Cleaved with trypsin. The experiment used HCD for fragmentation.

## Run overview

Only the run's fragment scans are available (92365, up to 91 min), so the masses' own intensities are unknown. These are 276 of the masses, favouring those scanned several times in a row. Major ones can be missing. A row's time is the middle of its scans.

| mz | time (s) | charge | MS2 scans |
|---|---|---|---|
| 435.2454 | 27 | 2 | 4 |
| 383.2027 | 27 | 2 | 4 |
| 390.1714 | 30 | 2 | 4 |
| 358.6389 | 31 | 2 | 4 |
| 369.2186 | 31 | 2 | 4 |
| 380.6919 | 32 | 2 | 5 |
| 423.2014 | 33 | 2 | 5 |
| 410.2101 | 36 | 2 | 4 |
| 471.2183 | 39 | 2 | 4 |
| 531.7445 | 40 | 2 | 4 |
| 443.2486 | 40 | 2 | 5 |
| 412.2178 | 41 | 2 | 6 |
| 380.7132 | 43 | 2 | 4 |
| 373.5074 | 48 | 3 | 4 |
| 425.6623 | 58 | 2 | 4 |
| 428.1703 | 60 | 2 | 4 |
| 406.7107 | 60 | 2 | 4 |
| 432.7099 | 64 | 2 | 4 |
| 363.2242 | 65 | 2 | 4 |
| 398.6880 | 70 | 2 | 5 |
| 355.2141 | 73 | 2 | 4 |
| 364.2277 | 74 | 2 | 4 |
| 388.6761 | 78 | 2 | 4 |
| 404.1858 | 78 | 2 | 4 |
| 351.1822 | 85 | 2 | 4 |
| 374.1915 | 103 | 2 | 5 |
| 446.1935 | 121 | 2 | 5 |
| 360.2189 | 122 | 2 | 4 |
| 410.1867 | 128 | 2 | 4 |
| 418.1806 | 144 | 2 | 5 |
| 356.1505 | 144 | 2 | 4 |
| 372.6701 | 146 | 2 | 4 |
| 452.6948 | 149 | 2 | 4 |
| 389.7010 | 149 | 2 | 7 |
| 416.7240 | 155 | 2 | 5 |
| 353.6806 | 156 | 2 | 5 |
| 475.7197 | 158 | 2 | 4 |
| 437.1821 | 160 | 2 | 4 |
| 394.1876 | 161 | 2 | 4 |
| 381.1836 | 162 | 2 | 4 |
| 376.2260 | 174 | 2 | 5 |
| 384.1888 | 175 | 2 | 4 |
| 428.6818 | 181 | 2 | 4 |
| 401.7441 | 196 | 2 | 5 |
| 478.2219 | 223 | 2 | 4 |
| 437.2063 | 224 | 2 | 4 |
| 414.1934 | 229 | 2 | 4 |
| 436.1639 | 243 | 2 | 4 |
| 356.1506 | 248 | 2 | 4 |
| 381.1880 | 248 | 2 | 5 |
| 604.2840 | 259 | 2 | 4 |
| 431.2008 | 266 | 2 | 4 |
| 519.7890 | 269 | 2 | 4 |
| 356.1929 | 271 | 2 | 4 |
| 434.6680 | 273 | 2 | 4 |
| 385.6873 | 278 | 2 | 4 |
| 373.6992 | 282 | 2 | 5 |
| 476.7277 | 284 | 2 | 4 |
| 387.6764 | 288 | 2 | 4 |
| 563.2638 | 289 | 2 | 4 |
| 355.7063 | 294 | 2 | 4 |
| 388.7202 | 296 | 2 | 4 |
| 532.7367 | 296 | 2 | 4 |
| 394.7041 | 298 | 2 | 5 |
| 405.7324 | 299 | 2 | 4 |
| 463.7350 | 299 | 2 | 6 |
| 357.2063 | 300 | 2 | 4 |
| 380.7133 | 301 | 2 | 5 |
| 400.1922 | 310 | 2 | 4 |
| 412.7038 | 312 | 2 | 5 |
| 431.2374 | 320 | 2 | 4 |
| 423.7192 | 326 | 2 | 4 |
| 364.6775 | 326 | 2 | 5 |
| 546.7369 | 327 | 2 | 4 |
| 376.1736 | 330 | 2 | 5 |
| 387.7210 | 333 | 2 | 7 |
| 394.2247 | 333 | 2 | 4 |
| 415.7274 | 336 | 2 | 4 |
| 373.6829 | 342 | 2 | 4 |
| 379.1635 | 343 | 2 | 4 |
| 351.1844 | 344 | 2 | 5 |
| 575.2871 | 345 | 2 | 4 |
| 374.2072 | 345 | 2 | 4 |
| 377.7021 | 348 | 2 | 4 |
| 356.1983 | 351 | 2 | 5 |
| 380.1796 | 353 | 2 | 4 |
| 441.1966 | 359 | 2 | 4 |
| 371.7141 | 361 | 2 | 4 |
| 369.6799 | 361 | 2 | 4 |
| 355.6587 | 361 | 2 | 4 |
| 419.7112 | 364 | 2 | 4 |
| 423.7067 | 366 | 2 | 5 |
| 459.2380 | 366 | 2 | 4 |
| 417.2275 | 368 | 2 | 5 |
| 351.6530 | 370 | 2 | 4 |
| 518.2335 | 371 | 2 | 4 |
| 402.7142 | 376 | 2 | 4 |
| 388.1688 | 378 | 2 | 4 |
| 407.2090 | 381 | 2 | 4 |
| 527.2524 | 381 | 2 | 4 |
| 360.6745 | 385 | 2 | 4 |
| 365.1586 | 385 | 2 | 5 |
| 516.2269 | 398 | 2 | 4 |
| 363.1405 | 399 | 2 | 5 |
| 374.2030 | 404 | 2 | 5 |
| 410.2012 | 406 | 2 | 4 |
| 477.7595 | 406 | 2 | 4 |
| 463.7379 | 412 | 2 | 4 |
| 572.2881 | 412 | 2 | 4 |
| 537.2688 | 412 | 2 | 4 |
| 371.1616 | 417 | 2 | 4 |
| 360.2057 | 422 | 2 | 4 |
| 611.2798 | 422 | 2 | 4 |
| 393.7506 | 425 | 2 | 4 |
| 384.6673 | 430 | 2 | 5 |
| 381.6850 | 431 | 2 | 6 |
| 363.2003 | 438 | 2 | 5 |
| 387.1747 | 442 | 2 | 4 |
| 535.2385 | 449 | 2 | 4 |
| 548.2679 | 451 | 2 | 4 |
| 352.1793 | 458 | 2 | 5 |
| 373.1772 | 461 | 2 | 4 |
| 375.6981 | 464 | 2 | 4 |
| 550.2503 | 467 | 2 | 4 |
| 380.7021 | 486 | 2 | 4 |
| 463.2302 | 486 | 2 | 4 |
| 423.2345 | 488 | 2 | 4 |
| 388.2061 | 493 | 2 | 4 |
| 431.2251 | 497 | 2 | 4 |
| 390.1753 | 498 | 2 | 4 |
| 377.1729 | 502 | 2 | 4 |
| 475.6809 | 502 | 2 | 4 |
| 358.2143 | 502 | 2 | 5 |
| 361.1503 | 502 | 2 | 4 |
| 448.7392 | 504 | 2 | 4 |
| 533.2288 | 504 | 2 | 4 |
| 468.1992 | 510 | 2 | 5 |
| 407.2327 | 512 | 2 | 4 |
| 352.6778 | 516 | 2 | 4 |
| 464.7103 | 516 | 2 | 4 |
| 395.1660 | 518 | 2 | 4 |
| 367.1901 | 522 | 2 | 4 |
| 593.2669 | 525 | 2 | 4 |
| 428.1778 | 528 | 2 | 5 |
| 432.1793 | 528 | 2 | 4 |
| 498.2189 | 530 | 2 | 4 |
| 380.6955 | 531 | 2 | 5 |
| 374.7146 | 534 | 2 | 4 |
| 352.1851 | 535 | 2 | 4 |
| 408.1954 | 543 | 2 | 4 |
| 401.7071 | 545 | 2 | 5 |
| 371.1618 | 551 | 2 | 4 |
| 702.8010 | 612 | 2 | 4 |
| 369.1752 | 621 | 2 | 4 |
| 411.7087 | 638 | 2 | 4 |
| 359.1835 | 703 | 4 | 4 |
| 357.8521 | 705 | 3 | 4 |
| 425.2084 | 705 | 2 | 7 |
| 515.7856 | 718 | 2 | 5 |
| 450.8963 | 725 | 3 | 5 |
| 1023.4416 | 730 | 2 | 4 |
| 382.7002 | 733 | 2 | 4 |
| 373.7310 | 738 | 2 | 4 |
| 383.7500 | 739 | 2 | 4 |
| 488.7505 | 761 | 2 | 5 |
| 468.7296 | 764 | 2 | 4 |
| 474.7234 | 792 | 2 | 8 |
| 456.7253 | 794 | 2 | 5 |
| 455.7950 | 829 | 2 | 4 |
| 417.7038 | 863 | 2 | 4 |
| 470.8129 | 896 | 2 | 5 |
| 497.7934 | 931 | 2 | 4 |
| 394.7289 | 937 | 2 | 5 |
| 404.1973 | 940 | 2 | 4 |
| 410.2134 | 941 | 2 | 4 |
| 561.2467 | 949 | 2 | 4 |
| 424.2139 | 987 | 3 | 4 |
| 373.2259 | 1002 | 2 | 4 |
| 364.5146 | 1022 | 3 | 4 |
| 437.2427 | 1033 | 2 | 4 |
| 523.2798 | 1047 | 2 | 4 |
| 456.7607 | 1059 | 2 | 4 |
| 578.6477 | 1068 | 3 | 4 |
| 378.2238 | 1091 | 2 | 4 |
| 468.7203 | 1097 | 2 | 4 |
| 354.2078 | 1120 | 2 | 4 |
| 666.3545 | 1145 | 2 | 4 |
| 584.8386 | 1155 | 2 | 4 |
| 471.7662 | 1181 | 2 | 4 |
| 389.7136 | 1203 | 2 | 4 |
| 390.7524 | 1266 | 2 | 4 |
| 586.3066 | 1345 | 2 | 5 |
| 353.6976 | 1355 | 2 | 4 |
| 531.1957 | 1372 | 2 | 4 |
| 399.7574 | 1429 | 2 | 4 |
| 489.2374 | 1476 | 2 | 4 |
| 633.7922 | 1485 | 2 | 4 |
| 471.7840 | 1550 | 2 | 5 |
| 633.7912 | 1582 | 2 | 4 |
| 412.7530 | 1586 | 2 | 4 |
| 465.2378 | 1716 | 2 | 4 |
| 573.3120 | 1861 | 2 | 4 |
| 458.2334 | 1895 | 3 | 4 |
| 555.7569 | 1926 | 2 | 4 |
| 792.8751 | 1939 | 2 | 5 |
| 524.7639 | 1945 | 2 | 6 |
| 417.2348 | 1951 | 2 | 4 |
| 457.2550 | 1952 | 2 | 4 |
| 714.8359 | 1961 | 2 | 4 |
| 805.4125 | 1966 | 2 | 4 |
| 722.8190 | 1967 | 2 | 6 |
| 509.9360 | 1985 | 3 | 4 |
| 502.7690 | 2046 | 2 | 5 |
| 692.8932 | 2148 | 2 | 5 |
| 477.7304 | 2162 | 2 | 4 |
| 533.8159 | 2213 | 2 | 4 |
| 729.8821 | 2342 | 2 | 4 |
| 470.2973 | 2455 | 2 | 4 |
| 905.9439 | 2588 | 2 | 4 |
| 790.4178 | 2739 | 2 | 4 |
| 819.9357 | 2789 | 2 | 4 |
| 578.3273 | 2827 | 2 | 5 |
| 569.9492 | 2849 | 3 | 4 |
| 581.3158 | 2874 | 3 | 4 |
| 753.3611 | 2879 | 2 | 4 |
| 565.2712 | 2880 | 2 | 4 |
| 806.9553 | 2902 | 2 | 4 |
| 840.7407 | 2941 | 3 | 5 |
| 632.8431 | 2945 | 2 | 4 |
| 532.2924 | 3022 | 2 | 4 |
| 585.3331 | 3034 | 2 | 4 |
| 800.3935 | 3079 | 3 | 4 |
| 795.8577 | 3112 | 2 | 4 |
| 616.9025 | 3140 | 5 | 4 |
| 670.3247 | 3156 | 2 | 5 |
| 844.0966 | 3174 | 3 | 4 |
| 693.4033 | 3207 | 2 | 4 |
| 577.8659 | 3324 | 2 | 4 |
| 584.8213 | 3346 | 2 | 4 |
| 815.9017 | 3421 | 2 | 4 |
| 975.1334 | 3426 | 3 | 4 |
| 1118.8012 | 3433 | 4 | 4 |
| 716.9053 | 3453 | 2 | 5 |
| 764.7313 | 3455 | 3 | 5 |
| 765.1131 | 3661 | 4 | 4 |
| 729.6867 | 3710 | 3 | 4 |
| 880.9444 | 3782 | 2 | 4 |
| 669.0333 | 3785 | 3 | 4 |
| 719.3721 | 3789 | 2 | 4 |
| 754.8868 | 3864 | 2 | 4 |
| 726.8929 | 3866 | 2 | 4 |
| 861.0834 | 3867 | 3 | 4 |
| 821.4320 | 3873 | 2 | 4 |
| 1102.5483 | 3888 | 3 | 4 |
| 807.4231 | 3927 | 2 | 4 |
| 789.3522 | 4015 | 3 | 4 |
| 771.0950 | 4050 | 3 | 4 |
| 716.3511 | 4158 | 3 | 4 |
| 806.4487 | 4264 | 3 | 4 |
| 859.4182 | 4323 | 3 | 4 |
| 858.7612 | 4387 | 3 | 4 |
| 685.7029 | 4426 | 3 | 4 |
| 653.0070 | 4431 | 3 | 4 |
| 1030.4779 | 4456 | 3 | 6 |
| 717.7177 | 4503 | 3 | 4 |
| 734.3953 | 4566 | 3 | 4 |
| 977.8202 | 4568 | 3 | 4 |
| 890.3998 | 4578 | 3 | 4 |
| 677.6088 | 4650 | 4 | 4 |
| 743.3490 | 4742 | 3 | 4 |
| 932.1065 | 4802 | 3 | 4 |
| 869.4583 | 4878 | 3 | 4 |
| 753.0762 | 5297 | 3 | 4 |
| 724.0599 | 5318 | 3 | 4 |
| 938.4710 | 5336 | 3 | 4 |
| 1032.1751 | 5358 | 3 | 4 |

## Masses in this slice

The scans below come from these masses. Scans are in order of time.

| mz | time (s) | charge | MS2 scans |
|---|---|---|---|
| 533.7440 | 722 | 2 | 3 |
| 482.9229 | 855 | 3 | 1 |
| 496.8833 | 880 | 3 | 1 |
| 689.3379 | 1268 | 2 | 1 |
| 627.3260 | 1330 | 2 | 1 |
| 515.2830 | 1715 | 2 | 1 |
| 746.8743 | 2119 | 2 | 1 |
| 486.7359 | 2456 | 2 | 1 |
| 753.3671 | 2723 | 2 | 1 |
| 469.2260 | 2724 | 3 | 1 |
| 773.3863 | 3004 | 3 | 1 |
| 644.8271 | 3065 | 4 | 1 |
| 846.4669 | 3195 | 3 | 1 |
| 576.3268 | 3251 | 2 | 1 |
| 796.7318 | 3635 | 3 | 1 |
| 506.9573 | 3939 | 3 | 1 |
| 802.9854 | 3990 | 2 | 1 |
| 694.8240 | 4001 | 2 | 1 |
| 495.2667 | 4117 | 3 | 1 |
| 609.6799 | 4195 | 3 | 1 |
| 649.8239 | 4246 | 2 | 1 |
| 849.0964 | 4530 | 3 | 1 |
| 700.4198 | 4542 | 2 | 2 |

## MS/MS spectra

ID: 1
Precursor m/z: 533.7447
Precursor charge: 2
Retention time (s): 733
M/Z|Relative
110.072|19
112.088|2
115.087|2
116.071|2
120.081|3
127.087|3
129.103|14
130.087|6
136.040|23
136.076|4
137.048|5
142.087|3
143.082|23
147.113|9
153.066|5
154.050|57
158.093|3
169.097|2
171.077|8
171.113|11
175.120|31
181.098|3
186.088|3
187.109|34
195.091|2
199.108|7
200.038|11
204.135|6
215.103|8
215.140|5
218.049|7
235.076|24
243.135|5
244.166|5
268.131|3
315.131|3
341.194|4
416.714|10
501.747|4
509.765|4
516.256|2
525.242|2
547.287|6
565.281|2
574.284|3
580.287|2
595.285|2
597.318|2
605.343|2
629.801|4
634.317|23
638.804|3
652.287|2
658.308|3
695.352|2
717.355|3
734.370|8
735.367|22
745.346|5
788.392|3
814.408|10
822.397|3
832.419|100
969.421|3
Proposed peptide: SM[Oxidation]PTSGSLDR
Est. probability: 99%
Fragment annotation: 832.419 is y8 | 175.120 is y1 | 235.076 is b2 | 634.317 is y6 | 735.367 is y7 | 416.714 is y8^2 | 814.408 is y8-18 | 171.077 is b2-64 | 547.287 is y5 | 501.747 is parent-64^2 | 158.093 is y1-17 | 717.355 is y7-18 | 268.131 is b3-64 | 112.088 is imm R-17

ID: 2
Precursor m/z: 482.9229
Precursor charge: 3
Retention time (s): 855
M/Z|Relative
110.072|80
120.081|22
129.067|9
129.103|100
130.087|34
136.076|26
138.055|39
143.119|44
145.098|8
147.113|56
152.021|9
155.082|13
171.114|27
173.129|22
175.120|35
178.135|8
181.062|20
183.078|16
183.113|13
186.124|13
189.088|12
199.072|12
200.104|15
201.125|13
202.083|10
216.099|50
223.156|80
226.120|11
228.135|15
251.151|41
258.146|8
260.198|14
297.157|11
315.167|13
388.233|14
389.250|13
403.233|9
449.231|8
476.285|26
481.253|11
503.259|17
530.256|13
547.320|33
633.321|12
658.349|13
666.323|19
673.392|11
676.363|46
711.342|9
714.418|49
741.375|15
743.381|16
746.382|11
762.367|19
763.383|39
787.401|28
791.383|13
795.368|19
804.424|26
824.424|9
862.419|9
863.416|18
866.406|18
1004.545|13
Proposed peptide: SQLNSLQEASGGKK
Est. probability: 99%
Fragment annotation: 129.103 is y1-18 | 147.113 is y1 | 216.099 is b2 | 676.363 is y7 | 130.087 is y1-17 | 547.320 is y6 | 787.401 is y8-17 | 476.285 is y5 | 804.424 is y8 | 530.256 is b5 | 1004.545 is y10 | 389.250 is y4 | 315.167 is LNS internal | 658.349 is y7-18 | 199.072 is b2-17 | 297.157 is LNS-18 internal | 202.083 is SGG internal

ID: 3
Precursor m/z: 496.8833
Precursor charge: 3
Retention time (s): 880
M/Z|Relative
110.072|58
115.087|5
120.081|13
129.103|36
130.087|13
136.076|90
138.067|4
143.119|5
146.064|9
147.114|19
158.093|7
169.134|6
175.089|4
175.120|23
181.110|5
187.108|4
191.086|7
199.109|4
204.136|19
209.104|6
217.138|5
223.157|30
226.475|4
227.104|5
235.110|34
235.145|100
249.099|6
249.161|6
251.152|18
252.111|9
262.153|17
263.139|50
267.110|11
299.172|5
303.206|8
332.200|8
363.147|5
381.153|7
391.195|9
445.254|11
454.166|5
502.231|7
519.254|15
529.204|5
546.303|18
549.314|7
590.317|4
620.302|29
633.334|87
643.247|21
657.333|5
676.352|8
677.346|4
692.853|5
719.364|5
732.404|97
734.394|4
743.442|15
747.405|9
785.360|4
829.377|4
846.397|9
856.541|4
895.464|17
Proposed peptide: DFEHNPETQESR
Est. probability: 99%
Fragment annotation: 110.072 is imm H | 235.110 is a2 | 620.302 is y5 | 175.120 is y1 | 643.247 is b5 | 262.153 is y2 | 519.254 is y4 | 120.081 is imm F | 391.195 is y3 | 846.397 is y7 | 502.231 is y4-17 | 158.093 is y1-17 | 381.153 is EHN internal | 529.204 is b4 | 829.377 is y7-17

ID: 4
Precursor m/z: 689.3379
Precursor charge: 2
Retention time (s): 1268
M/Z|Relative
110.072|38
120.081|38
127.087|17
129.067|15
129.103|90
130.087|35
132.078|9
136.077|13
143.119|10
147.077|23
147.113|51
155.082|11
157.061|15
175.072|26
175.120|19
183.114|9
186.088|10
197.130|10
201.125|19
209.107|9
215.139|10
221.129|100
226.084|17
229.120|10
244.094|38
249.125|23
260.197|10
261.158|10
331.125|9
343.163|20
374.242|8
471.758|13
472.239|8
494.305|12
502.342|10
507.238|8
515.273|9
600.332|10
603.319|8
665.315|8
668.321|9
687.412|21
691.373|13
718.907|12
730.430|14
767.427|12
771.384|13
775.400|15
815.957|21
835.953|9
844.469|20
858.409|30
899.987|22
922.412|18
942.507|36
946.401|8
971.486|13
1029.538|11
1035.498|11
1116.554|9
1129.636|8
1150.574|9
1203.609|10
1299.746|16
Proposed peptide: SSSSSPDHVSFIK
Est. probability: 99%
Fragment annotation: 129.103 is y1-18 | 147.113 is y1 | 244.094 is b3-18 | 110.072 is imm H | 120.081 is imm F | 942.507 is y8 | 130.087 is y1-17 | 175.072 is b2 | 147.077 is a2 | 157.061 is b2-18 | 730.430 is y6 | 471.758 is y8^2 | 494.305 is y4 | 1029.538 is y9 | 260.197 is y2 | 1203.609 is y11 | 515.273 is y9^2 | 331.125 is b4-18

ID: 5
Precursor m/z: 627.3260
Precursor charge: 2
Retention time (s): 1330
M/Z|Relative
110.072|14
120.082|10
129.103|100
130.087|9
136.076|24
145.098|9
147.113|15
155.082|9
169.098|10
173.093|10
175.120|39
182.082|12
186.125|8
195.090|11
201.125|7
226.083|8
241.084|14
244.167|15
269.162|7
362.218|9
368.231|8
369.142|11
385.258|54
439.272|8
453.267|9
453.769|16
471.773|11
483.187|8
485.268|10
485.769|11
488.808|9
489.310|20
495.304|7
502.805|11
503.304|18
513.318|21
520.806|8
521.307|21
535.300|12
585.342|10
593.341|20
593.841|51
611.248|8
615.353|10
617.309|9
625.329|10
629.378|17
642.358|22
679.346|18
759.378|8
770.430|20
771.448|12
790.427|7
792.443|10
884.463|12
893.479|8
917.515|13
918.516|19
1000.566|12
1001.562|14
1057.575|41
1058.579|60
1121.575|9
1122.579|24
Proposed peptide: ATSTTLGSLM[Oxidation]QK
Est. probability: 90%
Fragment annotation: 129.103 is y1-18 | 679.346 is y6 | 147.113 is y1 | 535.300 is y4 | 615.353 is y6-64 | 173.093 is b2 | 792.443 is y7 | 145.098 is a2 | 130.087 is y1-17 | 155.082 is b2-18 | 893.479 is y8

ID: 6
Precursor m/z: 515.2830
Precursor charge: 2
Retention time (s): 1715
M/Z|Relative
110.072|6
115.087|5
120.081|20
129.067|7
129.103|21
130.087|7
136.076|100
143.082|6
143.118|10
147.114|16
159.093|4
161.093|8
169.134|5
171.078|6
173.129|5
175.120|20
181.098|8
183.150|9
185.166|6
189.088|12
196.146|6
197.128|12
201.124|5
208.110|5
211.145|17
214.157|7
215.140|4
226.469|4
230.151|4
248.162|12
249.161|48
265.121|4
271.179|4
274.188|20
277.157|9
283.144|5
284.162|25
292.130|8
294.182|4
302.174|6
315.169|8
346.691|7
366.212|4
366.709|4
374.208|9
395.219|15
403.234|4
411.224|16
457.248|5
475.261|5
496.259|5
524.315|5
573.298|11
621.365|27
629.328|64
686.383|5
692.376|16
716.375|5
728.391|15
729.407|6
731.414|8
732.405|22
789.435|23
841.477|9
Proposed peptide: TSIVPEEVR
Est. probability: 99%
Fragment annotation: 629.328 is y5 | 284.162 is b3-18 | 175.120 is y1 | 274.188 is y2 | 728.391 is y6 | 189.088 is b2 | 841.477 is y7 | 161.093 is a2 | 315.169 is y5^2 | 302.174 is b3 | 171.078 is b2-18 | 403.234 is y3

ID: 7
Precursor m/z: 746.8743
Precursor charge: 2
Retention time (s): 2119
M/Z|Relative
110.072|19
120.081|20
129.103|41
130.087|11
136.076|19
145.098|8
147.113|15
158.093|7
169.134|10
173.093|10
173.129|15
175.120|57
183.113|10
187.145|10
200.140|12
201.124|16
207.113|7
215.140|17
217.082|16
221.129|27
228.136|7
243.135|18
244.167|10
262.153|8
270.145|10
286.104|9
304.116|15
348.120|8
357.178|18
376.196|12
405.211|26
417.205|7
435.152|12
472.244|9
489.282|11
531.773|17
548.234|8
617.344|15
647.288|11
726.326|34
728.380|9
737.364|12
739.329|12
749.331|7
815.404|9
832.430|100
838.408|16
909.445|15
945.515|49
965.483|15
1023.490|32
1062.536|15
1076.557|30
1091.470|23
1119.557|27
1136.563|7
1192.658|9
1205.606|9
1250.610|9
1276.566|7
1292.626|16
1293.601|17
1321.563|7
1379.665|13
Proposed peptide: ISSEMISQQLNSR
Est. probability: 99%
Fragment annotation: 832.430 is y7 | 175.120 is y1 | 945.515 is y8 | 1076.557 is y9 | 1292.626 is y11 | 201.124 is b2 | 617.344 is y5 | 304.116 is SSE internal | 173.129 is a2 | 1379.665 is y12 | 376.196 is y3 | 489.282 is y4 | 183.113 is b2-18 | 270.145 is b3-18 | 1205.606 is y10 | 286.104 is SSE-18 internal | 815.404 is y7-17 | 728.380 is y6-17 | 548.234 is b5 | 262.153 is y2 | 417.205 is b4 | 158.093 is y1-17

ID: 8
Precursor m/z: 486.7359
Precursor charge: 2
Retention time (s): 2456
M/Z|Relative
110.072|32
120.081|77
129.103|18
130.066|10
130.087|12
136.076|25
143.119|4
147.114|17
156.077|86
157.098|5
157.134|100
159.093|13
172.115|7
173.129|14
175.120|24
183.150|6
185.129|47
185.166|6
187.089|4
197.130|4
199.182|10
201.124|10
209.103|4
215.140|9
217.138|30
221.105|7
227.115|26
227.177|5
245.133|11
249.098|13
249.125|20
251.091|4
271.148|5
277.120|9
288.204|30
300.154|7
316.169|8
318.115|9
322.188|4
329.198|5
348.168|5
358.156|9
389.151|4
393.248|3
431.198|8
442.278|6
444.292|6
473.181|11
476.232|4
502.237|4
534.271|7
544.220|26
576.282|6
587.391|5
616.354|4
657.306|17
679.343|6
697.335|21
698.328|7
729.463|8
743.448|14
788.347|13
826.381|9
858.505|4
Proposed peptide: AIMLADMAH
Est. probability: 99%
Fragment annotation: 157.134 is a2 | 156.077 is y1 | 185.129 is b2 | 110.072 is imm H | 227.115 is y2 | 544.220 is y5 | 657.306 is y6 | 788.347 is y7 | 473.181 is y4 | 358.156 is y3 | 318.115 is ADM internal | 316.169 is b3 | 431.198 is MLAD internal | 389.151 is ADMA internal | 209.103 is y2-18

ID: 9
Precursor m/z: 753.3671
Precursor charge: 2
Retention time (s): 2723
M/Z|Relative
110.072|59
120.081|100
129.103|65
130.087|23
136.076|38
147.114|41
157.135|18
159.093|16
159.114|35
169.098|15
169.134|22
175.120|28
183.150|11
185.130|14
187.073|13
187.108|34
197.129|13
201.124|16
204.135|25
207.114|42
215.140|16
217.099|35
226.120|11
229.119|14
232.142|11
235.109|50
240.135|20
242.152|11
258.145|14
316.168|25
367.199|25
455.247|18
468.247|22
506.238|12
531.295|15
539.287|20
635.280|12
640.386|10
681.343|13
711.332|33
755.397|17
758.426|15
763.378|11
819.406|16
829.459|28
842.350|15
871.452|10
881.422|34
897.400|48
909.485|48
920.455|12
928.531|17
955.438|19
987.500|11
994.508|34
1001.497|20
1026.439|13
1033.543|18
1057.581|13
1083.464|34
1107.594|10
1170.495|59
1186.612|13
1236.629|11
Proposed peptide: STMEEVANIAVEGR
Est. probability: 90%
Fragment annotation: 175.120 is y1 | 829.459 is y8 | 928.531 is y9 | 531.295 is y5 | 758.426 is y7 | 1186.612 is y11 | 1057.581 is y10 | 232.142 is y2
Likely co-fragmented peptide: FSVSGEGEGDATYGK, charge 2, m/z 752.33; its peaks: 147.114 is y1 | 204.135 is y2 | 235.109 is b2 | 367.199 is y3 | 468.247 is y4 | 539.287 is y5 | 897.400 is y9 | 1083.464 is y11 | 1170.495 is y12

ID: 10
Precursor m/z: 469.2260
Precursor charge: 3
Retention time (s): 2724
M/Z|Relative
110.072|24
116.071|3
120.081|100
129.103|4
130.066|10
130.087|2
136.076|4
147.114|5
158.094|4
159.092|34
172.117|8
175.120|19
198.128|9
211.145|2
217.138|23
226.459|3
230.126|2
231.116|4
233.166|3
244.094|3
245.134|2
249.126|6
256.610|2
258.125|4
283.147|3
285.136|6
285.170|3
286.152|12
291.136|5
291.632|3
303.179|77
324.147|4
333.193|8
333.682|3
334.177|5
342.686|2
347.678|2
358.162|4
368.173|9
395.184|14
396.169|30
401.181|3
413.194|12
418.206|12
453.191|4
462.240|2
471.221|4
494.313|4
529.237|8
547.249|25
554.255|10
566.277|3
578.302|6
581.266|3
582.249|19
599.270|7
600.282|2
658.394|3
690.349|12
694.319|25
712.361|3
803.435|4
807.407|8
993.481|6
Proposed peptide: QFHWLFEDQR
Est. probability: 99%
Fragment annotation: 120.081 is imm F | 303.179 is y2 | 159.092 is imm W | 396.169 is b3-17 | 694.319 is y5 | 547.249 is y4 | 110.072 is imm H | 175.120 is y1 | 582.249 is b4-17 | 395.184 is b3-18 | 418.206 is y3 | 413.194 is b3 | 286.152 is y2-17 | 529.237 is y4-18 | 807.407 is y6 | 599.270 is b4 | 285.136 is FH internal | 993.481 is y7 | 291.136 is b4-18^2 | 258.125 is b2-18 | 324.147 is HW internal | 158.094 is y1-17 | 285.170 is y2-18 | 581.266 is b4-18 | 244.094 is DQ internal | 712.361 is b5 | 401.181 is y3-17 | 347.678 is b5-18^2

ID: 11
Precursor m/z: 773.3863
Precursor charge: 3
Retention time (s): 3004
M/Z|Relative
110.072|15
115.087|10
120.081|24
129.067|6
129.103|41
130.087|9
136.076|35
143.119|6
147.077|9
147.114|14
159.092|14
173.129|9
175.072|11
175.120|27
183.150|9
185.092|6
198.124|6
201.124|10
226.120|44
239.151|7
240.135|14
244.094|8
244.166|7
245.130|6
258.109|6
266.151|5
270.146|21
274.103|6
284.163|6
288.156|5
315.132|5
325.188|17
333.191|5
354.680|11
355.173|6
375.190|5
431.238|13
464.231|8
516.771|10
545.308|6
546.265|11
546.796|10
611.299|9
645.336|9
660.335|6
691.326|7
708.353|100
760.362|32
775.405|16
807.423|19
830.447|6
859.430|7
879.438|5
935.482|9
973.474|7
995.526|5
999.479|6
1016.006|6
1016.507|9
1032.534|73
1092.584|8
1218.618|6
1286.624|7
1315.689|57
Proposed peptide: SSLSDAADQKPSVPQVPFMSAR
Est. probability: 75%
Also possible: something unlisted (confidence 25%)
Fragment annotation: 708.353 is y6 | 1032.534 is y9 | 1315.689 is y12 | 226.120 is PQ internal | 175.120 is y1 | 120.081 is imm F | 270.146 is b3-18 | 807.423 is y7 | 325.188 is VPQ internal | 354.680 is y6^2 | 175.072 is b2 | 516.771 is y9^2 | 201.124 is SL internal | 935.482 is y8 | 611.299 is y5 | 1016.507 is y19^2 isotope | 147.077 is a2 | 173.129 is SL-28 internal | 244.094 is DQ internal | 464.231 is y4 | 1286.624 is b13 | 691.326 is y6-17 | 198.124 is PQ-28 internal | 258.109 is DAA internal | 274.103 is SDA internal | 284.163 is PSV internal | 1016.006 is y19^2 | 245.130 is PF internal | 185.092 is PS internal | 333.191 is y3 | 266.151 is PSV-18 internal | 288.156 is b3 | 375.190 is b4 | 315.132 is ADQ internal

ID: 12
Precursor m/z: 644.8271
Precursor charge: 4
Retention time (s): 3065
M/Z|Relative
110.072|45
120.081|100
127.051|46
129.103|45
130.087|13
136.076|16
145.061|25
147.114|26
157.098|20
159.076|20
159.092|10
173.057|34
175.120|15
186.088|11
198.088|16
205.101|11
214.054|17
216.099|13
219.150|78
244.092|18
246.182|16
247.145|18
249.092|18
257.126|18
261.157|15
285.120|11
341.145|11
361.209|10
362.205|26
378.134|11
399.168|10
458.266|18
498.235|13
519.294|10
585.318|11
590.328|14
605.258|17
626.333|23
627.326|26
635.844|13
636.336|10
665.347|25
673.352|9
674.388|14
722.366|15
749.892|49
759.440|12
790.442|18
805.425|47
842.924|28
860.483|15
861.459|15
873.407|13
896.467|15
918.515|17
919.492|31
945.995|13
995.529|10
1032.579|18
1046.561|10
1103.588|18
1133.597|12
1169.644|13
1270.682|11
Proposed peptide: GDASGAQVVAHELAHSWTGNLITNK
Est. probability: 99%
Fragment annotation: 110.072 is imm H | 129.103 is y1-18 | 173.057 is b2 | 362.205 is y3 | 627.326 is y11-17^2 | 147.114 is y1 | 145.061 is a2 | 458.266 is y4-17 | 244.092 is b3 | 257.126 is GAQ internal | 860.483 is y8 | 722.366 is b15^2 | 261.157 is y2 | 896.467 is y16^2 | 216.099 is a3 | 945.995 is y17^2 | 130.087 is y1-17 | 1133.597 is y10 | 759.440 is y7 | 1046.561 is y9 | 159.092 is imm W | 995.529 is y18^2
Likely co-fragmented peptide: TM[Oxidation]EINPENAIMEELRK, charge 3, m/z 645.32; its peaks: 249.092 is b2 | 378.134 is b3 | 605.258 is b5 | 674.388 is y5 | 805.425 is y6 | 918.515 is y7 | 1103.588 is y9

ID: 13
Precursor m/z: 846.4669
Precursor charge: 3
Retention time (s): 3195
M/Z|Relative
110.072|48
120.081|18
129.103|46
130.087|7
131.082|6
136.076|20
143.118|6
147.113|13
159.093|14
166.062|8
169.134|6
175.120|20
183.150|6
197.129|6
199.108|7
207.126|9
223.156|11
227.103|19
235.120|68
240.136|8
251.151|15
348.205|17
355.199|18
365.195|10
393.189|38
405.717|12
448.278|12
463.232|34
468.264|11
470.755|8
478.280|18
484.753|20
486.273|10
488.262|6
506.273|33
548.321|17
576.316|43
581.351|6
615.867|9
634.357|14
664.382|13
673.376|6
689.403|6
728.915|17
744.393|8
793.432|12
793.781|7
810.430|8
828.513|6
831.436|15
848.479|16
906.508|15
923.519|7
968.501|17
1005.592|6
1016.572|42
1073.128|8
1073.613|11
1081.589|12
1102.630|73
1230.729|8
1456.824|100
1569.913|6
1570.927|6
Proposed peptide: not identified

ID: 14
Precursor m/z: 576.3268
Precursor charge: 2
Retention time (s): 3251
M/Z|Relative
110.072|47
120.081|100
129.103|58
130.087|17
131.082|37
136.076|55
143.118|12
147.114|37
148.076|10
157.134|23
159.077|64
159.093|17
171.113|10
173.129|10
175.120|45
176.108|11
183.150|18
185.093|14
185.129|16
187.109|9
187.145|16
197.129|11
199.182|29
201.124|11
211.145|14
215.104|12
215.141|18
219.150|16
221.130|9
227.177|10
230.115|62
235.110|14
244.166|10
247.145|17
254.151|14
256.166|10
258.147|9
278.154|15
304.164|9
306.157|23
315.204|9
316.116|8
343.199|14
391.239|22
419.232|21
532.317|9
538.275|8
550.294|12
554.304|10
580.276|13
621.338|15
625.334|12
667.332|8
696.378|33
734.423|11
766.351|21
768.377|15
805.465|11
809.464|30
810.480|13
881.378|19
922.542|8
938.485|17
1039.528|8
Proposed peptide: SAAIIAAYLMK
Est. probability: 99%
Fragment annotation: 159.077 is b2 | 230.115 is b3 | 129.103 is y1-18 | 136.076 is imm Y | 131.082 is a2 | 147.114 is y1 | 696.378 is y6 | 809.464 is y7 | 391.239 is y3 | 419.232 is IAAY internal | 130.087 is y1-17 | 278.154 is y2 | 343.199 is b4 | 625.334 is y5 | 554.304 is y4 | 256.166 is AAI internal | 315.204 is a4 | 922.542 is y8

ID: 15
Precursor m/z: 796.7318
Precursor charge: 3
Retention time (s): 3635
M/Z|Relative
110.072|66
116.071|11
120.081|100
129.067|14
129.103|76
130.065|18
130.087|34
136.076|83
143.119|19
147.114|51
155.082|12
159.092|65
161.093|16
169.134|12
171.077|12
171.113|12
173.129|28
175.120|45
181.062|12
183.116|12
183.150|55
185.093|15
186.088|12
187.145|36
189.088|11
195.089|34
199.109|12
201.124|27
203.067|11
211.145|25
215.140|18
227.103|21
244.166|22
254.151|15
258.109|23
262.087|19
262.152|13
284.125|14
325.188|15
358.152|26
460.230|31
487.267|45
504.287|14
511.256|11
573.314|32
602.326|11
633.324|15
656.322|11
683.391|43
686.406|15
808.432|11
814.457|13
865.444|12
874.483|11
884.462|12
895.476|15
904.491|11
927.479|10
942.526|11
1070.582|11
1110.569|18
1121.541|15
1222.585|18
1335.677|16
Proposed peptide: none found

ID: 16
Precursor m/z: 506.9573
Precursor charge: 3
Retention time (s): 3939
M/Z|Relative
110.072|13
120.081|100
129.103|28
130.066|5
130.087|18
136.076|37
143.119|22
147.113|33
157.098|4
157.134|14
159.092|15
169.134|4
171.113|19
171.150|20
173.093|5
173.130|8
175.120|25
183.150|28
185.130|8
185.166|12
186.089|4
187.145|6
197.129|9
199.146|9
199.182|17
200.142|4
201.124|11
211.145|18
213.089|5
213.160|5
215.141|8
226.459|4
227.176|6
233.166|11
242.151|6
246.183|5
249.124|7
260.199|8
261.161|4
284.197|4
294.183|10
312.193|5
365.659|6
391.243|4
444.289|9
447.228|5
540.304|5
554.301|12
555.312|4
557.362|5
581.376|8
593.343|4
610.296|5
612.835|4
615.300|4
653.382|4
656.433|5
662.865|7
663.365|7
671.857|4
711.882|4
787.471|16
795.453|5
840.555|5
Proposed peptide: VVPLTLDQVYMLK
Est. probability: 98%
Fragment annotation: 136.076 is imm Y | 147.113 is y1 | 129.103 is y1-18 | 171.150 is a2 | 130.087 is y1-17 | 554.301 is y4 | 199.146 is b2 | 260.199 is y2 | 391.243 is y3 | 653.382 is y5

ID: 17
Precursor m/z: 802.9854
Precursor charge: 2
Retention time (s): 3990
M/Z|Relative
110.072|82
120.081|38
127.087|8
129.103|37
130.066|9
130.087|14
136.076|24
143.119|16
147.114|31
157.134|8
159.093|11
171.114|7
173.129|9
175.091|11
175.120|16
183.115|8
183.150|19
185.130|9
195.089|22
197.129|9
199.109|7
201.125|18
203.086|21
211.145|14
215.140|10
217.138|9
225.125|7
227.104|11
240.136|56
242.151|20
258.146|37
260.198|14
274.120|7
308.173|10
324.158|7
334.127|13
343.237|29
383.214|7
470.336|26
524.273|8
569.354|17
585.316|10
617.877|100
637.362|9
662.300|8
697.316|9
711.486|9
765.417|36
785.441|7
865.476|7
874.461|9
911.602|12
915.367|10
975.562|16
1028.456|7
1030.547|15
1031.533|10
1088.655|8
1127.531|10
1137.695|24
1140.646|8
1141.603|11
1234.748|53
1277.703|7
Proposed peptide: LSGLPPETVLQPLLK
Est. probability: 99%
Fragment annotation: 617.877 is y11^2 | 240.136 is b3-18 | 1234.748 is y11 | 258.146 is b3 | 129.103 is y1-18 | 147.114 is y1 | 470.336 is y4 | 1137.695 is y10 | 201.125 is b2 | 569.354 is y10^2 | 130.087 is y1-17 | 260.198 is y2 | 911.602 is y8 | 637.362 is PPETVL internal | 173.129 is a2 | 711.486 is y6 | 524.273 is PPETV internal | 183.115 is b2-18 | 324.158 is PPE internal

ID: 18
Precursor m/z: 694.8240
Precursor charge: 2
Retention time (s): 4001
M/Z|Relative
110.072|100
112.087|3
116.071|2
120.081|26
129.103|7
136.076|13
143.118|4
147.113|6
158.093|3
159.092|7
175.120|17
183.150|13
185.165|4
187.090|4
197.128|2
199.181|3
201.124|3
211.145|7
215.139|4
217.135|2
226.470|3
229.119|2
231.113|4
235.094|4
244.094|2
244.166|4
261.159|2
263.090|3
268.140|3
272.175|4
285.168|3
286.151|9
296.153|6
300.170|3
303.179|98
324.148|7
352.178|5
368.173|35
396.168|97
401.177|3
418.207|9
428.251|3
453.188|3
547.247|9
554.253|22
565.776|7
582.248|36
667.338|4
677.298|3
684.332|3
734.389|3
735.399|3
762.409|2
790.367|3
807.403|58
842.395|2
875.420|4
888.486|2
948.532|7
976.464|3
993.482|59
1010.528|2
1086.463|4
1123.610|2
Relative to scan 10, this peptide measures about 17.02 Da lighter. The peaks in common include that scan's y1, y2, y3, y4, y6 and y7. Moved by the same mass: scan 10's b3 to 396.168, b4 to 582.248.
Proposed peptide: [Gln->pyro-Glu]-QFHWLFEDQR
Est. probability: 99%
Fragment annotation: 110.072 is imm H | 303.179 is y2 | 396.168 is b3 | 993.482 is y7 | 807.403 is y6 | 582.248 is b4 | 368.173 is a3 | 120.081 is imm F | 554.253 is a4 | 175.120 is y1 | 547.247 is y4 | 418.207 is y3 | 286.151 is y2-17 | 324.148 is HW internal | 159.092 is imm W | 565.776 is y8^2 | 296.153 is HW-28 internal | 231.113 is a2 | 272.175 is WL-28 internal | 1086.463 is b8 | 976.464 is y7-17 | 285.168 is y2-18 | 677.298 is y5-17 | 158.093 is y1-17 | 300.170 is WL internal | 401.177 is y3-17 | 112.087 is imm R-17 | 244.094 is DQ internal | 261.159 is LF internal | 842.395 is b6

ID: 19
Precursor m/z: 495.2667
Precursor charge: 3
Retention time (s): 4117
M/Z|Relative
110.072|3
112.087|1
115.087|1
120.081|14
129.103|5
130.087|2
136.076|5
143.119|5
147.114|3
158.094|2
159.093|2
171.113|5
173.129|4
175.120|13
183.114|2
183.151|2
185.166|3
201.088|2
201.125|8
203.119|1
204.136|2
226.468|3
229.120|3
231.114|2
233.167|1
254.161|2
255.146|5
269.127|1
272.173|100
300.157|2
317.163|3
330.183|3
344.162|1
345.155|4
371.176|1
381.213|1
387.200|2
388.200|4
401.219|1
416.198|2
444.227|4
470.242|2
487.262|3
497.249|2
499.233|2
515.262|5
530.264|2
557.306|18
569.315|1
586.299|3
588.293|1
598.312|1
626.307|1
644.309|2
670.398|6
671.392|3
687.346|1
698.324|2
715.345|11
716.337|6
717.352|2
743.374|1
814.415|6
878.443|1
Proposed peptide: ANT[Dehydrated]FVAEVLGLDPR
Est. probability: 80%
Also possible: something unlisted (confidence 20%)
Fragment annotation: 272.173 is y2 | 557.306 is y5 | 120.081 is imm F | 175.120 is y1 | 715.345 is b7 | 201.125 is EV-28 internal | 814.415 is b8 | 670.398 is y6 | 515.262 is b5 | 171.113 is VA internal | 143.119 is VA-28 internal | 255.146 is y2-17 | 345.155 is NT[Dehydrated]F internal | 444.227 is NT[Dehydrated]FV internal | 388.200 is a4 | 330.183 is T[Dehydrated]FV internal | 229.120 is EV internal | 586.299 is b6 | 416.198 is b4 | 300.157 is VAE internal | 231.114 is T[Dehydrated]F internal | 254.161 is y2-18 | 497.249 is b5-18 | 201.088 is AE internal | 698.324 is b7-17 | 158.094 is a2 | 387.200 is y3 | 687.346 is a7 | 203.119 is T[Dehydrated]F-28 internal | 401.219 is T[Dehydrated]FVA internal | 112.087 is imm R-17 | 269.127 is b3

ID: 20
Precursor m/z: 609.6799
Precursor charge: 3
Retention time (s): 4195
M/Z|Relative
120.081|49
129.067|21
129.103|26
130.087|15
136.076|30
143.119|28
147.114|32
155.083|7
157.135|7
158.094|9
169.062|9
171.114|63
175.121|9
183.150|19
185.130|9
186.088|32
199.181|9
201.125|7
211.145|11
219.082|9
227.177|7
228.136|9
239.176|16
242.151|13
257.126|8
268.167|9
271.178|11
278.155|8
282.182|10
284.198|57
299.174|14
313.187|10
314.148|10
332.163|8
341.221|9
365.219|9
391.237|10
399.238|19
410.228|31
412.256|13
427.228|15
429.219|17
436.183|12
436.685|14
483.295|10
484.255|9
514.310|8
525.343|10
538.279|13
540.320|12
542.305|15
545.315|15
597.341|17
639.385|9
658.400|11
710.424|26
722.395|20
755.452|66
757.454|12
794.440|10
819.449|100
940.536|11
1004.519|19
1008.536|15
Proposed peptide: VAILGAAGGIGQPLAM[Oxidation]LMK
Est. probability: 99%
Fragment annotation: 819.449 is y7 | 755.452 is y7-64 | 171.114 is b2 | 284.198 is b3 | 147.114 is y1 | 186.088 is AGG internal | 410.228 is y7^2 | 143.119 is a2 | 129.103 is y1-18 | 710.424 is b9 | 722.395 is y6 | 1004.519 is y9 | 429.219 is PLAM[Oxidation] internal | 542.305 is PLAM[Oxidation]L internal | 130.087 is y1-17 | 545.315 is y5-64 | 299.174 is IGQ internal | 538.279 is y4 | 242.151 is LGA internal | 658.400 is y6-64 | 940.536 is y9-64 | 282.182 is PLA internal | 525.343 is b6 | 313.187 is LGAA internal | 391.237 is y3 | 228.136 is GGI internal | 278.155 is y2 | 332.163 is LAM[Oxidation] internal | 257.126 is GAAG internal

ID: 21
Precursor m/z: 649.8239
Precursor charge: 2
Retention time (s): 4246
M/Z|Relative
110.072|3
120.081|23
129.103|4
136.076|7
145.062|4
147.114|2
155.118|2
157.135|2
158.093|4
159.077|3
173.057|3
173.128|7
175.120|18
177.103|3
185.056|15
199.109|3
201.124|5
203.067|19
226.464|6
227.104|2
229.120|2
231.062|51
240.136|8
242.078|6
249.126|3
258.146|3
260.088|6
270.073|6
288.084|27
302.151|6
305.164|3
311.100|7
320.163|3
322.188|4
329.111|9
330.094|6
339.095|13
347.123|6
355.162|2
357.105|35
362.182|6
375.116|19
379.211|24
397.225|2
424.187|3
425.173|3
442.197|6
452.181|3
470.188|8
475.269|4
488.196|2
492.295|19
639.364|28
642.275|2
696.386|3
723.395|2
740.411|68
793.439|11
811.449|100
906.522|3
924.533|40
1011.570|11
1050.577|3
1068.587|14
Proposed peptide: DDGSLATFIGFR
Est. probability: 99%
Fragment annotation: 811.449 is y7 | 740.411 is y6 | 231.062 is b2 | 924.533 is y8 | 357.105 is b4-18 | 639.364 is y5 | 288.084 is b3 | 379.211 is y3 | 120.081 is imm F | 203.067 is a2 | 375.116 is b4 | 492.295 is y4 | 175.120 is y1 | 1068.587 is y10 | 1011.570 is y9 | 793.439 is y7-18 | 240.136 is GSL-18 internal | 470.188 is b5-18 | 173.128 is SL-28 internal | 362.182 is y3-17 | 302.151 is ATF-18 internal | 347.123 is a4 | 270.073 is b3-18 | 260.088 is a3 | 201.124 is SL internal | 475.269 is y4-17 | 322.188 is y2 | 145.062 is GS internal | 158.093 is y1-17 | 258.146 is GSL internal | 305.164 is y2-17 | 906.522 is y8-18 | 320.163 is ATF internal | 1050.577 is y10-18 | 249.126 is TF internal | 173.057 is DG internal | 397.225 is y7-18^2 | 642.275 is b7-18 | 488.196 is b5

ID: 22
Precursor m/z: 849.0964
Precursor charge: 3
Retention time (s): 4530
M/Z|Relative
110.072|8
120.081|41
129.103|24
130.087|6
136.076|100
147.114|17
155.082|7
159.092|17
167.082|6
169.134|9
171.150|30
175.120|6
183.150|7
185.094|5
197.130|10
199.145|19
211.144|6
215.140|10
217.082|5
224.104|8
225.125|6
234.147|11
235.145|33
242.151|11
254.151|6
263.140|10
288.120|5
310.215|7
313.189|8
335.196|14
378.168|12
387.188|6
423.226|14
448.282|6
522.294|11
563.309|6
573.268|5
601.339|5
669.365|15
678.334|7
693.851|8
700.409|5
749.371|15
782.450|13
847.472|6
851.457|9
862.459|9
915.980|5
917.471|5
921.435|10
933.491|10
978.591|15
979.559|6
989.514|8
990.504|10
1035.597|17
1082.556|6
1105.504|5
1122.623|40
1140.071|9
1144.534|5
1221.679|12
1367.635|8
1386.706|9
Proposed peptide: unknown
Part of the spectrum fits: VYDWFEERLEIQAIADDITSK, charge 3, m/z 847.76; its peaks: 147.114 is y1 | 234.147 is y2 | 263.140 is b2 | 378.168 is b3 | 678.334 is y6 | 749.371 is y7 | 933.491 is y9 | 1367.635 is b10

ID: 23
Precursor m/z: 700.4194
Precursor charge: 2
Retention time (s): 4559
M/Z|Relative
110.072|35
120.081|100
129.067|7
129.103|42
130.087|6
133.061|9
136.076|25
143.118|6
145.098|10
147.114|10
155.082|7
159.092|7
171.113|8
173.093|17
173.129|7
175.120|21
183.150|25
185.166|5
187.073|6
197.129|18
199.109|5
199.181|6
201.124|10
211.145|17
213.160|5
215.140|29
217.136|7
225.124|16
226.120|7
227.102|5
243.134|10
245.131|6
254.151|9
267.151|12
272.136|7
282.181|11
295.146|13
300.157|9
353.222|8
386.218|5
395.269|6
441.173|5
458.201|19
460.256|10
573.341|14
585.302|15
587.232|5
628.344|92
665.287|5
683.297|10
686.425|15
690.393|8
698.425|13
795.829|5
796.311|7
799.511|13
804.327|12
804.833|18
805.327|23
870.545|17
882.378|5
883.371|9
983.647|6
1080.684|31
Proposed peptide: TAFPLALILSPTR
Est. probability: 99%
Fragment annotation: 120.081 is imm F | 1080.684 is y10 | 175.120 is y1 | 870.545 is y8 | 173.093 is b2 | 686.425 is y6 | 573.341 is y5 | 799.511 is y7 | 282.181 is PLA internal | 145.098 is a2 | 460.256 is y4 | 155.082 is b2-18 | 395.269 is PLAL internal

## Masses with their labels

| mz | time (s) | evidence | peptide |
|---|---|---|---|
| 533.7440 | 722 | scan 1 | SM[Oxidation]PTSGSLDR |
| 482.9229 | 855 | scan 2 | SQLNSLQEASGGKK |
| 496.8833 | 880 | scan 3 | DFEHNPETQESR |
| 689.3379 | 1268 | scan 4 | SSSSSPDHVSFIK |
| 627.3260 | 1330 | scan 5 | ATSTTLGSLM[Oxidation]QK |
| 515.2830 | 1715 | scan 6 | TSIVPEEVR |
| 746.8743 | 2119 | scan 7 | ISSEMISQQLNSR |
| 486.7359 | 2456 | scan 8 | AIMLADMAH |
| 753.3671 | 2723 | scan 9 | STMEEVANIAVEGR |
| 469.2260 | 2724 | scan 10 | QFHWLFEDQR |
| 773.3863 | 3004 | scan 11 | SSLSDAADQKPSVPQVPFMSAR (uncertain) |
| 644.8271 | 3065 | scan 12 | GDASGAQVVAHELAHSWTGNLITNK |
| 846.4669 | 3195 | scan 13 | unlabelled |
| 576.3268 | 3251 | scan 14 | SAAIIAAYLMK |
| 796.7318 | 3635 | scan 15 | unlabelled |
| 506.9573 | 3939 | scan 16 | VVPLTLDQVYMLK |
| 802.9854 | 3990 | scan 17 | LSGLPPETVLQPLLK |
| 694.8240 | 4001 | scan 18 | [Gln->pyro-Glu]-QFHWLFEDQR |
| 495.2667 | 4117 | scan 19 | ANT[Dehydrated]FVAEVLGLDPR (uncertain) |
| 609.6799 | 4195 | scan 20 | VAILGAAGGIGQPLAM[Oxidation]LMK |
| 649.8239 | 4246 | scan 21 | DDGSLATFIGFR |
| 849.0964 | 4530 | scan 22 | unlabelled |
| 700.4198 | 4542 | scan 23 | TAFPLALILSPTR |